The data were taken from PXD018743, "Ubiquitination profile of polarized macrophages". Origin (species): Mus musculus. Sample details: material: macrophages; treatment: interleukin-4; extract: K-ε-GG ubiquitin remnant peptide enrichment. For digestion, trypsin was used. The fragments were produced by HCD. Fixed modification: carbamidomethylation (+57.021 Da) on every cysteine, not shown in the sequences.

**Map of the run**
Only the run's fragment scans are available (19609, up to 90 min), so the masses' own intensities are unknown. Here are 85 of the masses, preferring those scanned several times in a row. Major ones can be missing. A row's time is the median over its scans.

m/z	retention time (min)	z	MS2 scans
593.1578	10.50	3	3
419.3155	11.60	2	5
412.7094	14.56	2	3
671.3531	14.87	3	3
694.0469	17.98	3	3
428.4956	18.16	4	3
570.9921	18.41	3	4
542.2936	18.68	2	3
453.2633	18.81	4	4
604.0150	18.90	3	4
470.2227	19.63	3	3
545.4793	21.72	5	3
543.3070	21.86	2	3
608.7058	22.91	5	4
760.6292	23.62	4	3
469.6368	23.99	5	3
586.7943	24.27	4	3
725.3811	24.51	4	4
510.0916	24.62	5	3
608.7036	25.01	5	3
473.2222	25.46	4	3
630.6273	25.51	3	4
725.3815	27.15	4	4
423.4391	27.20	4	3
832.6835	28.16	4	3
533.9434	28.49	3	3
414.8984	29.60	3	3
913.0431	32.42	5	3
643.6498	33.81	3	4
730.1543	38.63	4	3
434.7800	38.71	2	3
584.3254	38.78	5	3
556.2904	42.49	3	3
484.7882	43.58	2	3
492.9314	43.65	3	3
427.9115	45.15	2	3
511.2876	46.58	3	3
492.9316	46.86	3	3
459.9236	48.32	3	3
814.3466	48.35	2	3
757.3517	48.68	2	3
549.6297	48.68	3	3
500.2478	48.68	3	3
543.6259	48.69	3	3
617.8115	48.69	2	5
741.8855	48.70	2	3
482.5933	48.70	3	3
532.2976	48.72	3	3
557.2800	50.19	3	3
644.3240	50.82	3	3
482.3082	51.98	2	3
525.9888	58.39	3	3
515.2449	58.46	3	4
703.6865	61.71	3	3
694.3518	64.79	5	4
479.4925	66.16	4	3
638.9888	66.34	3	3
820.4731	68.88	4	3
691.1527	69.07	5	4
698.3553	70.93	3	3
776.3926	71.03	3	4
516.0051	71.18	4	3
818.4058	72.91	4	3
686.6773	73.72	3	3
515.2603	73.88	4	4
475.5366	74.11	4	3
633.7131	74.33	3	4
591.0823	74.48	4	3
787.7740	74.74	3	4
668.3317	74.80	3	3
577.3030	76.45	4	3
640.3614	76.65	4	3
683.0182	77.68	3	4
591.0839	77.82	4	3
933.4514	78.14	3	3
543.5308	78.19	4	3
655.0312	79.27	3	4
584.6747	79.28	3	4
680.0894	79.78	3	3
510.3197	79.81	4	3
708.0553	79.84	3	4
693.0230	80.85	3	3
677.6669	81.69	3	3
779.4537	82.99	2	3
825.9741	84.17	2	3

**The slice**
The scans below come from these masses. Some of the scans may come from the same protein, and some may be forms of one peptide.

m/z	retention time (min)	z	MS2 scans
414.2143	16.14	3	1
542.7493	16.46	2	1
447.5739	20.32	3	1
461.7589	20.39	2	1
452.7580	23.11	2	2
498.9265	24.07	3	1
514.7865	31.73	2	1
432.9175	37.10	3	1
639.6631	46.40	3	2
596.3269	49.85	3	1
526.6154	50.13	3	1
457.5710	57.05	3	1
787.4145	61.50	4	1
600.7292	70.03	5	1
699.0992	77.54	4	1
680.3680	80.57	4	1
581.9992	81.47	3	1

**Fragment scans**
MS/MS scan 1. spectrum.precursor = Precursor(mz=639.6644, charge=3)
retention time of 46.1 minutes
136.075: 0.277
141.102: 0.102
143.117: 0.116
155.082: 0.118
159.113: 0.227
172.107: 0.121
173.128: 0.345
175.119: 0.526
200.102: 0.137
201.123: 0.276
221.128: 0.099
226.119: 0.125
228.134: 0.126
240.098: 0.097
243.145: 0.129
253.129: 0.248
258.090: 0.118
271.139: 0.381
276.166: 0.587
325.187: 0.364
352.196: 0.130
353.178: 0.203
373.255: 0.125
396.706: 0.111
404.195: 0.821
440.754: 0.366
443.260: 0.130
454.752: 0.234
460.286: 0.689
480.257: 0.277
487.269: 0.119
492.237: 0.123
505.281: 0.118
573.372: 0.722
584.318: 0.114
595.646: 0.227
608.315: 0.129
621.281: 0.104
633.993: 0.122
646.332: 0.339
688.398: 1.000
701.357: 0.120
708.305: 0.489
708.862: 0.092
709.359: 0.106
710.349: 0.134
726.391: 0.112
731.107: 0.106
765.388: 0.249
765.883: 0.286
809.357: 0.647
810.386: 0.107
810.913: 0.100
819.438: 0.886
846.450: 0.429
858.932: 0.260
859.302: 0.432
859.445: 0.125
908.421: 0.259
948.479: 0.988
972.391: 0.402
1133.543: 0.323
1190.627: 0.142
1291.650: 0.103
Call: QAAVQQTK(gg)EMDLSVVR
Chance of being right: 99%
Protein: Nuclear factor NF-kappa-B p105 subunit (Nfkb1, P25799)
Marked peaks: 172.107 (a2), 173.128 (internal LS-28), 175.119 (y1), 200.102 (b2), 201.123 (internal LS), 228.134 (internal VQ), 243.145 (a3), 253.129 (b3-18), 271.139 (b3), 352.196 (b4-18), 353.178 (b4-17), 373.255 (y3), 443.260 (y4-17), 460.286 (y4), 480.257 (b5-18), 573.372 (y5), 608.315 (b6-18), 633.993 (parent-17(3+)), 646.332 (y10(2+)), 688.398 (y6), 701.357 (y11-18(2+)), 709.359 (b7-18), 710.349 (b7-17), 765.388 (y12-18(2+)), 765.883 (y12-17(2+)), 819.438 (y7), 859.445 (y14(2+)), 948.479 (y8), 1190.627 (y9)

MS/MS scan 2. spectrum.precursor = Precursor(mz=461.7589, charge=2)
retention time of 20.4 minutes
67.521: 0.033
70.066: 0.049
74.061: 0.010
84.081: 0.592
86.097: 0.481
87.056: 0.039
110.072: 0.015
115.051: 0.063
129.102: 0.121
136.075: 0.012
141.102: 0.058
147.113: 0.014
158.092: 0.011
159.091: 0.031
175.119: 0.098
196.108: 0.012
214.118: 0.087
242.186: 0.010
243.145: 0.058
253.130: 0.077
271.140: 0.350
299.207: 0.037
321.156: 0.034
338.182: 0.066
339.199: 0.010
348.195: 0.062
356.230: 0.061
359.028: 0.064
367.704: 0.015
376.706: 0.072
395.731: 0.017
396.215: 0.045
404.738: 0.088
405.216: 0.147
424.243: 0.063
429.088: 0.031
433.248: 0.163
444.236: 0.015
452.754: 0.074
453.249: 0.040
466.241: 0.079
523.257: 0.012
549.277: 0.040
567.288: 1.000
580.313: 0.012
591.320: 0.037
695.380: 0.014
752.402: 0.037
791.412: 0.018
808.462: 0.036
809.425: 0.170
Call: no peptide assigned

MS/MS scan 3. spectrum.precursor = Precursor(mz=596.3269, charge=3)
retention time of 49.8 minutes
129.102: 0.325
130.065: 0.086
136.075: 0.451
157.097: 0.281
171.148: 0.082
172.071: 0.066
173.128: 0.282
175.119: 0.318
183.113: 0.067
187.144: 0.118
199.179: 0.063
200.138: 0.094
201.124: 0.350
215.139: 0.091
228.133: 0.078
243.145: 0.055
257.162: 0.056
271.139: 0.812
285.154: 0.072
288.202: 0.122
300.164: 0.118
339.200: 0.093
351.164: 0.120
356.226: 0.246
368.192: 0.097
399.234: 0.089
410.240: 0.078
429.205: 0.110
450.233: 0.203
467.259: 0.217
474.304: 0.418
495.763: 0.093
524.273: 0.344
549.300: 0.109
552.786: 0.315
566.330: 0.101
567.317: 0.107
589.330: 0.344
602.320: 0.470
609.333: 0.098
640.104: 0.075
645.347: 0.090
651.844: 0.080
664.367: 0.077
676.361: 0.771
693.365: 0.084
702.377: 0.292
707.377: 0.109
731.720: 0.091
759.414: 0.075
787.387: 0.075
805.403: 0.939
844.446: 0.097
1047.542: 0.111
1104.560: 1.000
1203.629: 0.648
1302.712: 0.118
Call: VGNLTVVGK(gg)ESDSVLR
Chance of being right: 99%
Protein: Aspartate aminotransferase, cytoplasmic (Got1, P05201)
Marked peaks: 129.102 (a2), 157.097 (b2), 172.071 (internal GN), 173.128 (internal TV-28), 175.119 (y1), 183.113 (internal TV-18), 187.144 (internal LT-28), 200.138 (internal NL-28), 201.124 (internal TV), 215.139 (internal LT), 228.133 (internal NL), 243.145 (a3), 271.139 (b3), 285.154 (internal GNL), 288.202 (y2), 300.164 (internal GK(gg)), 399.234 (internal VGK(gg)), 429.205 (internal GK(gg)E), 467.259 (b5-18), 474.304 (y4), 524.273 (y8(2+)), 552.786 (y9(2+)), 566.330 (b6-18), 567.317 (b6-17), 589.330 (y5), 602.320 (y10(2+)), 651.844 (y11(2+)), 676.361 (y6), 693.365 (y12-18(2+)), 702.377 (y12(2+)), 787.387 (y7-18), 805.403 (y7), 844.446 (y15(2+)), 1047.542 (y8), 1104.560 (y9), 1203.629 (y10), 1302.712 (y11)

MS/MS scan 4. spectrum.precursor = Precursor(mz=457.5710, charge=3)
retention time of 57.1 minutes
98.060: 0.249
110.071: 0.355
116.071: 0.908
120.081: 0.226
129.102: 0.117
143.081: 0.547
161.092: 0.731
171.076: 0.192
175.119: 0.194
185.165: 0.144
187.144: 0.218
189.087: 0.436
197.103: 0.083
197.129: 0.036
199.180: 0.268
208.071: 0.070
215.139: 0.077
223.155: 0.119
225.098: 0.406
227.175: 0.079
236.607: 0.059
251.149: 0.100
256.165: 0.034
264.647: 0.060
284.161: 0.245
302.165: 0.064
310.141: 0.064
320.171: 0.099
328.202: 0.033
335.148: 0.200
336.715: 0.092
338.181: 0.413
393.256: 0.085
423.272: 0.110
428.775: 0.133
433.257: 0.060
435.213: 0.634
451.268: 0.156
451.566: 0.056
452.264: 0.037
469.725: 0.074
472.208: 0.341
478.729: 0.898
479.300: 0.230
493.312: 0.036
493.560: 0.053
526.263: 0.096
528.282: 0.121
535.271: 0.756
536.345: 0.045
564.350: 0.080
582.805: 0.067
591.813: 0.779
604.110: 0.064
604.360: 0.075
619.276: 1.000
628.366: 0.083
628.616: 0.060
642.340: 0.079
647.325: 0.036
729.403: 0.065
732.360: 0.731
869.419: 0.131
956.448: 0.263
Call: STLLSHIFHCR
Chance of being right: 99%
Protein: GDH/6PGL endoplasmic bifunctional protein (H6pd, Q8CFX1)
Marked peaks: 110.071 (immonium H), 120.081 (immonium F), 161.092 (a2), 171.076 (b2-18), 175.119 (y1), 187.144 (internal TL-28), 189.087 (b2), 197.103 (internal SH-28), 197.129 (internal TL-18), 199.180 (internal LL-28), 215.139 (internal TL), 223.155 (internal HI-28), 225.098 (internal SH), 227.175 (internal LL), 236.607 (y3(2+)), 251.149 (internal HI), 284.161 (b3-18), 310.141 (y4(2+)), 320.171 (internal LSH-18), 335.148 (y2), 338.181 (internal LSH), 435.213 (y6(2+)), 451.268 (internal LLSH), 451.566 (parent-18(3+)), 469.725 (y7-18(2+)), 472.208 (y3), 478.729 (y7(2+)), 526.263 (y8-18(2+)), 535.271 (y8(2+)), 582.805 (y9-18(2+)), 591.813 (y9(2+)), 619.276 (y4), 642.340 (y10(2+)), 732.360 (y5), 869.419 (y6), 956.448 (y7)

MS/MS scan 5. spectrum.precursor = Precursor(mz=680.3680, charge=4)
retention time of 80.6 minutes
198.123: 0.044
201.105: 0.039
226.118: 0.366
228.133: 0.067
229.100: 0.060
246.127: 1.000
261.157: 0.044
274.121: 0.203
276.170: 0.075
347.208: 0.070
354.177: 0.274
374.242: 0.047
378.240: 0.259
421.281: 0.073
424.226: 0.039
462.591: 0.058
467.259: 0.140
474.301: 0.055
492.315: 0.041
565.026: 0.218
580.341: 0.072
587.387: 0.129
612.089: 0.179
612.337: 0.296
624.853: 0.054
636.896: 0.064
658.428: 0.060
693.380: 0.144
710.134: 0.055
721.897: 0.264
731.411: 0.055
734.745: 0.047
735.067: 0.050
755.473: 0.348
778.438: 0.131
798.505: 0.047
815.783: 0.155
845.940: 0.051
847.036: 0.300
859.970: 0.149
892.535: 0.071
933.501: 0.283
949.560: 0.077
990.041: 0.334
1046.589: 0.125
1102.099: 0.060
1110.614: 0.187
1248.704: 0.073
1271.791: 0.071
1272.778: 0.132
Call: CLPQQIIFYIGHGELGHPAILVSR
Chance of being right: 99%
Protein: GDH/6PGL endoplasmic bifunctional protein (H6pd, Q8CFX1)
Marked peaks: 198.123 (internal PQ-28), 226.118 (internal PQ), 246.127 (a2), 261.157 (internal IF), 274.121 (b2), 354.177 (internal PQQ), 374.242 (internal IIF), 378.240 (y7(2+)), 462.591 (y13(3+)), 467.259 (internal LPQQ), 474.301 (y4), 580.341 (internal PQQII), 587.387 (y5), 612.089 (y22(4+)), 612.337 (y22(4+) iso1), 624.853 (y12(2+)), 658.428 (y6), 693.380 (y13(2+)), 721.897 (y14(2+)), 755.473 (y7), 778.438 (y15(2+)), 815.783 (y22(3+)), 859.970 (y16(2+)), 892.535 (y8), 933.501 (y17(2+)), 949.560 (y9), 990.041 (y18(2+)), 1046.589 (y19(2+)), 1102.099 (y20-17(2+)), 1110.614 (y20(2+)), 1248.704 (y12)

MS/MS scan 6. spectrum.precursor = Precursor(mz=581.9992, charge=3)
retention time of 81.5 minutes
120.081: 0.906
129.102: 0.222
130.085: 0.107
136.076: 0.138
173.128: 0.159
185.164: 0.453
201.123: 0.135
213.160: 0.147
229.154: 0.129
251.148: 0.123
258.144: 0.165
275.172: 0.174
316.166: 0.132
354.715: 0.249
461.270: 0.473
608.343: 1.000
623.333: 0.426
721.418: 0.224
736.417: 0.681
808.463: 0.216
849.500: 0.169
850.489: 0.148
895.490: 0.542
Call: VILHCLLSSIFSVQK
Chance of being right: 99%
Protein: Protein DOP1A (Dop1a, Q8BL99)
Marked peaks: 120.081 (immonium F), 129.102 (y1-18), 130.085 (y1-17), 173.128 (internal LS-28), 185.164 (a2), 201.123 (internal LS), 213.160 (b2), 251.148 (internal LH), 258.144 (y2-17), 275.172 (y2), 461.270 (y4), 608.343 (y5), 623.333 (b5), 721.418 (y6), 736.417 (b6), 808.463 (y7), 849.500 (b7), 895.490 (y8)

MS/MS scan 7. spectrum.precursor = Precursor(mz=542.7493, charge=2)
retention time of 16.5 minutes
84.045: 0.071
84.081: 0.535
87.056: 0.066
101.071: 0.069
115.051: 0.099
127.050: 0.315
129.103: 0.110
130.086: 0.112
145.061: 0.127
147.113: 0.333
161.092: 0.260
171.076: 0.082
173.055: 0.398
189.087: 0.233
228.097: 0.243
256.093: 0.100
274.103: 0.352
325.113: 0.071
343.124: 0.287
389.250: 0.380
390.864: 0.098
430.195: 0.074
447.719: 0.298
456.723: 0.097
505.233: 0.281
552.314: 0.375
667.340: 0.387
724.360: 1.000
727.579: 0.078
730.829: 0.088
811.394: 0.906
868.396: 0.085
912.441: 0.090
Call: GDTSGDYK(gg)K
Chance of being right: 98%
Protein: Annexin A5 (Anxa5, P48036)
Marked peaks: 84.081 (immonium K-17), 129.103 (y1-18), 130.086 (y1-17), 145.061 (a2), 147.113 (y1), 161.092 (internal TS-28), 171.076 (internal TS-18), 173.055 (b2), 189.087 (internal TS), 256.093 (b3-18), 274.103 (b3), 343.124 (b4-18), 389.250 (y2), 447.719 (y7-18(2+)), 456.723 (y7(2+)), 505.233 (y8-18(2+)), 552.314 (y3), 667.340 (y4), 724.360 (y5), 811.394 (y6), 912.441 (y7)

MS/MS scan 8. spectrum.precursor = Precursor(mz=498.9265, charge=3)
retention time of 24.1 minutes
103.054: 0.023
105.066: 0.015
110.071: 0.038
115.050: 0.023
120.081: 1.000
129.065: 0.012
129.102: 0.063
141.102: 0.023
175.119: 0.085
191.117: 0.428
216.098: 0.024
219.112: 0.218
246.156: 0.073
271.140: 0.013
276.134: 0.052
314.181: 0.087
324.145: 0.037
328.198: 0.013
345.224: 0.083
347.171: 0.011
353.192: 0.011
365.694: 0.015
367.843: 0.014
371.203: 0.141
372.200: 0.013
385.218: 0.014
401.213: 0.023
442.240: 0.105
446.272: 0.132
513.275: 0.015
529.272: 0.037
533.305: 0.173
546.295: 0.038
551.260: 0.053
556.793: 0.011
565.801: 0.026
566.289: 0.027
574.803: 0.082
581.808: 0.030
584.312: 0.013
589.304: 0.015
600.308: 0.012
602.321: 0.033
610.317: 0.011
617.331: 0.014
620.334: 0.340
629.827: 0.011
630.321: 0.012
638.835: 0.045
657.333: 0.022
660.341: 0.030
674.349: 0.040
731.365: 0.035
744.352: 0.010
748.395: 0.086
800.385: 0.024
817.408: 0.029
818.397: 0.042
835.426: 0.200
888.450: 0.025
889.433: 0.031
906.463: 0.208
Call: FAGAK(gg)ASQSSTVAR
Chance of being right: 99%
Protein: Interleukin-1 receptor-associated kinase 1 (Irak1, Q62406)
Marked peaks: 120.081 (immonium F), 129.065 (internal AG), 175.119 (y1), 191.117 (a2), 216.098 (internal SQ), 219.112 (b2), 246.156 (y2), 276.134 (b3), 314.181 (internal AK(gg)), 328.198 (y3-17), 345.224 (y3), 347.171 (b4), 365.694 (y7-18(2+)), 371.203 (internal GAK(gg)), 385.218 (internal AK(gg)A), 401.213 (internal K(gg)AS), 442.240 (internal AGAK(gg)), 446.272 (y4), 529.272 (internal K(gg)ASQ), 533.305 (y5), 565.801 (y10-18(2+)), 566.289 (y10-17(2+)), 574.803 (y10(2+)), 589.304 (b5), 602.321 (y6-18), 610.317 (y11(2+)), 620.334 (y6), 629.827 (y12-18(2+)), 630.321 (y12-17(2+)), 638.835 (y12(2+)), 660.341 (b6), 674.349 (y13(2+)), 731.365 (y7-17), 748.395 (y7), 817.408 (y8-18), 818.397 (y8-17), 835.426 (y8), 888.450 (y9-18), 889.433 (y9-17), 906.463 (y9)

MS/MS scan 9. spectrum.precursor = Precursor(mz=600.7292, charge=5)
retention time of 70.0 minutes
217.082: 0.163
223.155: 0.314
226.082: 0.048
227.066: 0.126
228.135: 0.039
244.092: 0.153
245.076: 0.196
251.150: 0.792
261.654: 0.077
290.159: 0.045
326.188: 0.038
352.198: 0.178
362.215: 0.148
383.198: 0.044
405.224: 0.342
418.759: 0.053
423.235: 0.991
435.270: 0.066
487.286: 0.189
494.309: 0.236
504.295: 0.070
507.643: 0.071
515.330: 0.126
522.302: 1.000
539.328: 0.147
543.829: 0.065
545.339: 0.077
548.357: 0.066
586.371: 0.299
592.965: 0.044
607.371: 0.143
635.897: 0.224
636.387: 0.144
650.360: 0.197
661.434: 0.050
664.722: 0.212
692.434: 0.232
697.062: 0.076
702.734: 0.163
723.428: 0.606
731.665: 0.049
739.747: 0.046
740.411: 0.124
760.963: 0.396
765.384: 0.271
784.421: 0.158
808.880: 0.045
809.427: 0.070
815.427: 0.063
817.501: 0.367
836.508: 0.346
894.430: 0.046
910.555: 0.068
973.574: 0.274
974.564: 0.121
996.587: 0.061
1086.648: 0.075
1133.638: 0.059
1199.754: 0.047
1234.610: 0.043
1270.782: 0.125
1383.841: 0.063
Call: HLTAVQDENGDSVLHLAIIHLHAQLVR
Chance of being right: 99%
Protein: Nuclear factor NF-kappa-B p105 subunit (Nfkb1, P25799)
Marked peaks: 217.082 (internal DE-28), 223.155 (a2), 227.066 (internal DE-18), 228.135 (internal VQ), 244.092 (internal QD), 245.076 (internal DE), 251.150 (b2), 261.654 (b5(2+)), 352.198 (b3), 362.215 (y6(2+)), 383.198 (b7(2+)), 405.224 (b4-18), 418.759 (y7(2+)), 423.235 (b4), 435.270 (internal LHLA), 487.286 (y8(2+)), 494.309 (a5), 504.295 (b5-18), 507.643 (y13(3+)), 515.330 (y4), 522.302 (b5), 543.829 (y9(2+)), 545.339 (y14(3+)), 586.371 (y5), 607.371 (y16(3+)), 635.897 (y11(2+)), 650.360 (b6), 664.722 (y18(3+)), 692.434 (y12(2+)), 702.734 (y19(3+)), 723.428 (y6), 760.963 (y13(2+)), 765.384 (b7), 808.880 (b15(2+)), 817.501 (y14(2+)), 836.508 (y7), 894.430 (b8), 910.555 (y16(2+)), 973.574 (y8), 996.587 (y18(2+)), 1086.648 (y9), 1270.782 (y11), 1383.841 (y12)

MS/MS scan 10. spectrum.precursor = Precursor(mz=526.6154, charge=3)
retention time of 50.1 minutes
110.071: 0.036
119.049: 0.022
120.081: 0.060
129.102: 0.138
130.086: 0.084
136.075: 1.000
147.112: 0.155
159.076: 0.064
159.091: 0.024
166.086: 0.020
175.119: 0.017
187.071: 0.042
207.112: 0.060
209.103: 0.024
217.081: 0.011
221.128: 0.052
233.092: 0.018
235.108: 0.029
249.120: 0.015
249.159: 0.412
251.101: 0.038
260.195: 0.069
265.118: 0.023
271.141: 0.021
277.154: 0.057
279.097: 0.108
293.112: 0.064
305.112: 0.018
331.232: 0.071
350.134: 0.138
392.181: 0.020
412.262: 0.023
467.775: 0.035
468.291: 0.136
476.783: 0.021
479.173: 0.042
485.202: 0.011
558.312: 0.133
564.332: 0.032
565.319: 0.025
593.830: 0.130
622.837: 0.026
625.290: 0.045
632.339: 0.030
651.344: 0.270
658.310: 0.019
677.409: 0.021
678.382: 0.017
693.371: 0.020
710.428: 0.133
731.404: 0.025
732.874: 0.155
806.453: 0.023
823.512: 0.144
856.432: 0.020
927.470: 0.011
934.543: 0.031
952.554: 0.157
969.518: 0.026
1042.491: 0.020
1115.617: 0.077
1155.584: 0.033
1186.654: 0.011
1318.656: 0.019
Call: LYDAYELK(gg)HALK
Chance of being right: 99%
Protein: Annexin A5 (Anxa5, P48036)
Marked peaks: 110.071 (immonium H), 129.102 (y1-18), 130.086 (y1-17), 136.075 (immonium Y), 147.112 (y1), 159.076 (internal DA-28), 187.071 (internal DA), 207.112 (internal AY-28), 209.103 (internal HA), 235.108 (internal AY), 249.159 (a2), 251.101 (internal YD-28), 260.195 (y2), 265.118 (internal YE-28), 277.154 (b2), 279.097 (internal YD), 293.112 (internal YE), 331.232 (y3), 350.134 (internal YDA), 392.181 (b3), 412.262 (y6(2+)), 467.775 (y7-18(2+)), 468.291 (y4), 476.783 (y7(2+)), 479.173 (internal DAYE), 558.312 (y8(2+)), 593.830 (y9(2+)), 651.344 (y10(2+)), 710.428 (y5), 732.874 (y11(2+)), 823.512 (y6), 934.543 (y7-18), 952.554 (y7), 1115.617 (y8), 1186.654 (y9)

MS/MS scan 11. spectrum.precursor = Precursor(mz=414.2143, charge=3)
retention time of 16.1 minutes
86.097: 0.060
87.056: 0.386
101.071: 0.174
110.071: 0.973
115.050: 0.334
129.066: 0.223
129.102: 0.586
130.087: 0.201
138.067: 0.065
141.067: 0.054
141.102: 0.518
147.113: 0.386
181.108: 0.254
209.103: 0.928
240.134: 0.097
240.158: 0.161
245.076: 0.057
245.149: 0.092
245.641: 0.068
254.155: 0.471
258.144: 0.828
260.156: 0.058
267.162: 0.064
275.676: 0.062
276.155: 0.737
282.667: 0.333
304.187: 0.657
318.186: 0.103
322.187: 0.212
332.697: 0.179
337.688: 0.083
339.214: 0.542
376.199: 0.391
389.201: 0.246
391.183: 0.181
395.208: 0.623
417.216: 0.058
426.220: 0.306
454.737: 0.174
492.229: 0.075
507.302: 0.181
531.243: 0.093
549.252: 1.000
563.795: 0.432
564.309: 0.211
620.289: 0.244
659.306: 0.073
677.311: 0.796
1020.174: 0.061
Call: HALK(gg)GAGTDEK
Chance of being right: 99%
Protein: Annexin A5 (Anxa5, P48036)
Marked peaks: 86.097 (immonium L/I), 101.071 (internal GA-28), 110.071 (immonium H), 129.066 (internal GA), 129.102 (y1-18), 130.087 (y1-17), 147.113 (y1), 181.108 (a2), 209.103 (b2), 245.076 (internal DE), 258.144 (y2-18), 276.155 (y2), 282.667 (b4(2+)), 322.187 (b3), 337.688 (b6-18(2+)), 391.183 (y3), 417.216 (b8-17(2+)), 492.229 (y4), 531.243 (y5-18), 549.252 (y5), 620.289 (y6), 659.306 (y7-18), 677.311 (y7)

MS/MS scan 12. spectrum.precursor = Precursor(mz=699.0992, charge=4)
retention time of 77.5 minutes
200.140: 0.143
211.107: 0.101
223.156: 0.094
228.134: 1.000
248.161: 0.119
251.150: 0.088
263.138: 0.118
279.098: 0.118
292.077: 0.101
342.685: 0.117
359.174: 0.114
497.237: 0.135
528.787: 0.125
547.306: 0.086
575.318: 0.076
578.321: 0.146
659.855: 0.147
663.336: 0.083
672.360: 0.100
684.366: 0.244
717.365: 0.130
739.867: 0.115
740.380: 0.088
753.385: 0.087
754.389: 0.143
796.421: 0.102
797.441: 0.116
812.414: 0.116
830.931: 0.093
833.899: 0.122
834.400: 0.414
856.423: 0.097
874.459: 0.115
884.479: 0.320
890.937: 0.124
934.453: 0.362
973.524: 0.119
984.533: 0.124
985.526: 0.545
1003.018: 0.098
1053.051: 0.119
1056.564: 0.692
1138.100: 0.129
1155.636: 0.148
Call: INMCGLTTK(gg)NLDYVATSIHEAVTK
Chance of being right: 90%
Protein: Aspartate aminotransferase, cytoplasmic (Got1, P05201)
Marked peaks: 200.140 (a2), 211.107 (b2-17), 223.156 (internal IH-28), 228.134 (b2), 248.161 (y2), 251.150 (internal IH), 263.138 (internal YV), 279.098 (internal DY), 292.077 (internal MC), 342.685 (y6(2+)), 359.174 (b3), 528.787 (y10(2+)), 547.306 (y5), 578.321 (y11(2+)), 659.855 (y12(2+)), 684.366 (y6), 717.365 (y13(2+)), 797.441 (y7), 812.414 (y21(3+)), 830.931 (y15(2+)), 884.479 (y8), 985.526 (y9), 1053.051 (y18(2+)), 1056.564 (y10), 1138.100 (y20(2+)), 1155.636 (y11)

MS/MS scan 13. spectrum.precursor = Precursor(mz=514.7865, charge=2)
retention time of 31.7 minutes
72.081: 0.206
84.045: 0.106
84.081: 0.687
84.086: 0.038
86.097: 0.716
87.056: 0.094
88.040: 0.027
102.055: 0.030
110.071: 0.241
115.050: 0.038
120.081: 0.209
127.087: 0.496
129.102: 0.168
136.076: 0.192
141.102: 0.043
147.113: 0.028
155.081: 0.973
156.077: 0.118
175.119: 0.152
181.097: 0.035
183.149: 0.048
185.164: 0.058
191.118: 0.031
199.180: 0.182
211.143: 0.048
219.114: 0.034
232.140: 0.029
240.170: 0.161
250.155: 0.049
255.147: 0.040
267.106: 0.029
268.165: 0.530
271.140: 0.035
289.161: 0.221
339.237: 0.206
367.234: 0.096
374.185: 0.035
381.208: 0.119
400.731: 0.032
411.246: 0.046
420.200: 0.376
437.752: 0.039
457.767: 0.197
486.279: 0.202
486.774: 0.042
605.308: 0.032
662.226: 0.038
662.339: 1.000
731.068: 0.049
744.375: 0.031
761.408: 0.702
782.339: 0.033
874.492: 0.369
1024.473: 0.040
Call: GPLVK(gg)MGGR
Chance of being right: 99%
Protein: Pleckstrin homology like domain, family B, member 3 (Phldb3, E9QAF4)
Marked peaks: 72.081 (immonium V), 86.097 (immonium L/I), 87.056 (internal GG-28), 115.050 (internal GG), 127.087 (a2), 155.081 (b2), 175.119 (y1), 183.149 (internal PL-28), 211.143 (internal PL), 232.140 (y2), 240.170 (a3), 250.155 (b3-18), 268.165 (b3), 289.161 (y3), 339.237 (a4), 367.234 (b4), 374.185 (internal K(gg)M), 381.208 (y6(2+)), 420.200 (y4), 437.752 (y7(2+)), 486.279 (y8(2+)), 662.339 (y5), 744.375 (y6-17), 761.408 (y6), 874.492 (y7)

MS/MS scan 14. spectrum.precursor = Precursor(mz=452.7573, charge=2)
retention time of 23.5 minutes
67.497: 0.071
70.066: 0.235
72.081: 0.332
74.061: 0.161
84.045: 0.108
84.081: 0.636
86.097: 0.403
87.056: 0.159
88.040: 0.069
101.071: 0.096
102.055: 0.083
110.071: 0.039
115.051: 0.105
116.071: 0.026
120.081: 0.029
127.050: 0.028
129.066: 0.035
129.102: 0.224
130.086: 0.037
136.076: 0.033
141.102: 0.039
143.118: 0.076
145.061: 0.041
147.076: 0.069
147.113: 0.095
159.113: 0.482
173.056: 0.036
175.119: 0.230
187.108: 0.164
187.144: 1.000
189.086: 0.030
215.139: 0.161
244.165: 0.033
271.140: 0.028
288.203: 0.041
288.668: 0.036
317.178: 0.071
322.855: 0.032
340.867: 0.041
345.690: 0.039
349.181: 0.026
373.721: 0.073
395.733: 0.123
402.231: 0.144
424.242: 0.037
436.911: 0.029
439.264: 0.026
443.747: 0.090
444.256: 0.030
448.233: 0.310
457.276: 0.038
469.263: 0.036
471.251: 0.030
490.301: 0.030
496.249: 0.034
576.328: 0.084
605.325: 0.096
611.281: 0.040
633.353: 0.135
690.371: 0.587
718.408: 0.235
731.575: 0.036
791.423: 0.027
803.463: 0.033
Call: TLK(gg)TEAK
Chance of being right: 30%
Protein: Spermatogenesis-associated protein 7 homolog (Spata7, Q80VP2), if the peptide is right
Marked peaks: 74.061 (a1), 84.045 (immonium E-18), 84.081 (immonium K-17), 86.097 (immonium L/I), 102.055 (immonium E), 129.102 (y1-18), 130.086 (y1-17), 147.113 (y1), 187.144 (a2), 215.139 (b2), 345.690 (y5(2+)), 402.231 (y6(2+)), 439.264 (b3-18), 443.747 (parent-18(2+)), 448.233 (y4), 457.276 (b3), 690.371 (y5), 803.463 (y6)

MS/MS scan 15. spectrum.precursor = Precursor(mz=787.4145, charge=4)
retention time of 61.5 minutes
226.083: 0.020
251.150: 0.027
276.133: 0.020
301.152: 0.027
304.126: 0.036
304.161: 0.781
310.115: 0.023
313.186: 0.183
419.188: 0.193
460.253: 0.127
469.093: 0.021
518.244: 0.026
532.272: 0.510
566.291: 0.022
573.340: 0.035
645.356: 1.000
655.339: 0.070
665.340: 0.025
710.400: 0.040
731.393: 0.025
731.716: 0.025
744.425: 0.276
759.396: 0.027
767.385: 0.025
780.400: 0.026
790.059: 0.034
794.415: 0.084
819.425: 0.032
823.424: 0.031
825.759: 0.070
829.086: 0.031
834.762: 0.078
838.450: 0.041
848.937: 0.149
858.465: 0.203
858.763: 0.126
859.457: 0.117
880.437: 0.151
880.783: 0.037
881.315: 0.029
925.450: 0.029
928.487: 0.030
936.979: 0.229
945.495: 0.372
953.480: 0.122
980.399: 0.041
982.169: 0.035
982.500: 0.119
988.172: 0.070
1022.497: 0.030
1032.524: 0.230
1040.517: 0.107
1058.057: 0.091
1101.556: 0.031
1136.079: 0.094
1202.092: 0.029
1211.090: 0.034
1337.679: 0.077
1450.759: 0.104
Call: AIQFLHQDSPSLIHGDIK(gg)SSNVLLDER
Chance of being right: 99%
Protein: Interleukin-1 receptor-associated kinase 1 (Irak1, Q62406)
Marked peaks: 251.150 (internal LH), 276.133 (internal QF), 301.152 (internal SNV), 304.161 (y2), 310.115 (internal HGD), 313.186 (b3), 419.188 (y3), 460.253 (b4), 532.272 (y4), 566.291 (y14(3+)), 573.340 (b5), 645.356 (y5), 710.400 (b6), 744.425 (y6), 780.400 (y13(2+)), 794.415 (b14(2+)), 834.762 (b22(3+)), 838.450 (b7), 848.937 (y14(2+)), 858.465 (y7), 858.763 (y22(3+)), 880.437 (b16(2+)), 936.979 (b17(2+)), 945.495 (y8), 953.480 (b8), 988.172 (y25(3+)), 1022.497 (b9-18), 1032.524 (y9), 1040.517 (b9), 1058.057 (b18(2+)), 1101.556 (b19(2+)), 1136.079 (b20-18(2+)), 1202.092 (b21(2+)), 1337.679 (b12), 1450.759 (b13)

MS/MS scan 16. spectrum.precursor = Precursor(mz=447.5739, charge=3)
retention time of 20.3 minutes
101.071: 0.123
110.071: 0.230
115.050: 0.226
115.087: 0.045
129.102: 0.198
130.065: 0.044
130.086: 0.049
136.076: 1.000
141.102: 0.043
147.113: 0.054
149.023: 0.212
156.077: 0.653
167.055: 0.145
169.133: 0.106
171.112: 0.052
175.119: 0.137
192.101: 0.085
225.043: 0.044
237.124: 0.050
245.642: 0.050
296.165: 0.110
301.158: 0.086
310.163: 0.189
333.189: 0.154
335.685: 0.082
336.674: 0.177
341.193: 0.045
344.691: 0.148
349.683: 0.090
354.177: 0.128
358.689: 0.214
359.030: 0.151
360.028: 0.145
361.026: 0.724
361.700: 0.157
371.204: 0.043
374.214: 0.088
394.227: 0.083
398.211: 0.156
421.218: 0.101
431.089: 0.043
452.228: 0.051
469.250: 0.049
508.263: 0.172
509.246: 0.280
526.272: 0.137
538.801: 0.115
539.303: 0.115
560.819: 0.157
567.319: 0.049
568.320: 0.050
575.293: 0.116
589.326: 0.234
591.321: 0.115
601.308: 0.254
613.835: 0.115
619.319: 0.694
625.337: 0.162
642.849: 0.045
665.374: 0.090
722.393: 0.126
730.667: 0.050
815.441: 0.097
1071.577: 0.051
Call: no confident match

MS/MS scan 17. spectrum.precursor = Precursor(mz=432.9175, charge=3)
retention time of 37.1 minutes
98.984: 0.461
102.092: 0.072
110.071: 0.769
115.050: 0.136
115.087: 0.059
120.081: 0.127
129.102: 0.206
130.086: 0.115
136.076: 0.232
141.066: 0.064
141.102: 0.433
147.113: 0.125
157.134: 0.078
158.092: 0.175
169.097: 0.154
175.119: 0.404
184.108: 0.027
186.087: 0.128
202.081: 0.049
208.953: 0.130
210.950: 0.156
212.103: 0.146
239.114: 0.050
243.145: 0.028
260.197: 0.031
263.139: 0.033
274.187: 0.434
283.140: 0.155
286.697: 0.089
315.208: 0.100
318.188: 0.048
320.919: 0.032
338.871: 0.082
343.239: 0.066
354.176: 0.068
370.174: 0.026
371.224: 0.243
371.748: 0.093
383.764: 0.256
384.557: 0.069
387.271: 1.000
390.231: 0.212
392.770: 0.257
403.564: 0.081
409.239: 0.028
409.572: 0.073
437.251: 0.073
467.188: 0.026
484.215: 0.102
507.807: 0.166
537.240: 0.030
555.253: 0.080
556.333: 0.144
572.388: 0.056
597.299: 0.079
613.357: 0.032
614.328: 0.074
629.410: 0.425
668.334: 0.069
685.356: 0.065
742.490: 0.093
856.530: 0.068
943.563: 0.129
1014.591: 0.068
Call: APNASNLK(gg)IVR
Chance of being right: 99%
Protein: Nuclear factor NF-kappa-B p105 subunit (Nfkb1, P25799)
Marked peaks: 141.102 (a2), 158.092 (y1-17), 169.097 (b2), 175.119 (y1), 184.108 (internal PN-28), 186.087 (internal NA), 202.081 (internal SN), 212.103 (internal PN), 274.187 (y2), 283.140 (b3), 315.208 (y4(2+)), 338.871 (y8(3+)), 354.176 (b4), 370.174 (internal PNAS), 371.748 (y5(2+)), 387.271 (y3), 409.239 (y10(3+)), 484.215 (internal PNASN), 507.807 (y8(2+)), 537.240 (b6-18), 555.253 (b6), 597.299 (internal PNASNL), 613.357 (y10(2+)), 629.410 (y4), 668.334 (b7), 742.490 (y5), 856.530 (y6), 943.563 (y7), 1014.591 (y8)

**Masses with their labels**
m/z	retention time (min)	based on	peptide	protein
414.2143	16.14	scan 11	HALK(gg)GAGTDEK	Anxa5
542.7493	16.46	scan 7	GDTSGDYK(gg)K	Anxa5
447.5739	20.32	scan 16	unassigned	-
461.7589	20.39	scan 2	unassigned	-
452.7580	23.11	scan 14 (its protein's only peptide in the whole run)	TLK(gg)TEAK (only a guess)	Spata7, if the peptide is right (rests on one peptide)
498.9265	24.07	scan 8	FAGAK(gg)ASQSSTVAR	Irak1
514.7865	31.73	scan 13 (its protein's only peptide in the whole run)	GPLVK(gg)MGGR	Phldb3 (rests on one peptide)
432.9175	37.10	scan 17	APNASNLK(gg)IVR	Nfkb1
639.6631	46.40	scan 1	QAAVQQTK(gg)EMDLSVVR	Nfkb1
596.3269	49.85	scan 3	VGNLTVVGK(gg)ESDSVLR	Got1
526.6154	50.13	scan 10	LYDAYELK(gg)HALK	Anxa5
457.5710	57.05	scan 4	STLLSHIFHCR	H6pd
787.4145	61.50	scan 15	AIQFLHQDSPSLIHGDIK(gg)SSNVLLDER	Irak1
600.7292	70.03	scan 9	HLTAVQDENGDSVLHLAIIHLHAQLVR	Nfkb1
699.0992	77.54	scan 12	INMCGLTTK(gg)NLDYVATSIHEAVTK	Got1
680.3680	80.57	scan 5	CLPQQIIFYIGHGELGHPAILVSR	H6pd
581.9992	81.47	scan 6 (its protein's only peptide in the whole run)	VILHCLLSSIFSVQK	Dop1a (rests on one peptide)

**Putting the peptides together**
- Scans 1, 9 and 17: 3 peptides of Nuclear factor NF-kappa-B p105 subunit (Nfkb1, P25799). These scans cover residues 196-211, 242-252 and 530-556 of its 971 residues.
- Scans 3 and 12: 2 peptides of Aspartate aminotransferase, cytoplasmic (Got1, P05201). These scans cover residues 268-283 and 388-411 of its 413 residues.
- Scans 4 and 5: 2 peptides of GDH/6PGL endoplasmic bifunctional protein (H6pd, Q8CFX1). These scans cover residues 390-413 and 457-467 of its 789 residues.
- Scans 7, 10 and 11: 3 peptides of Annexin A5 (Anxa5, P48036). These scans cover residues 88-106 and 300-308 of its 319 residues.
- Scans 8 and 15: 2 peptides of Interleukin-1 receptor-associated kinase 1 (Irak1, Q62406). These scans cover residues 325-351 and 367-380 of its 710 residues.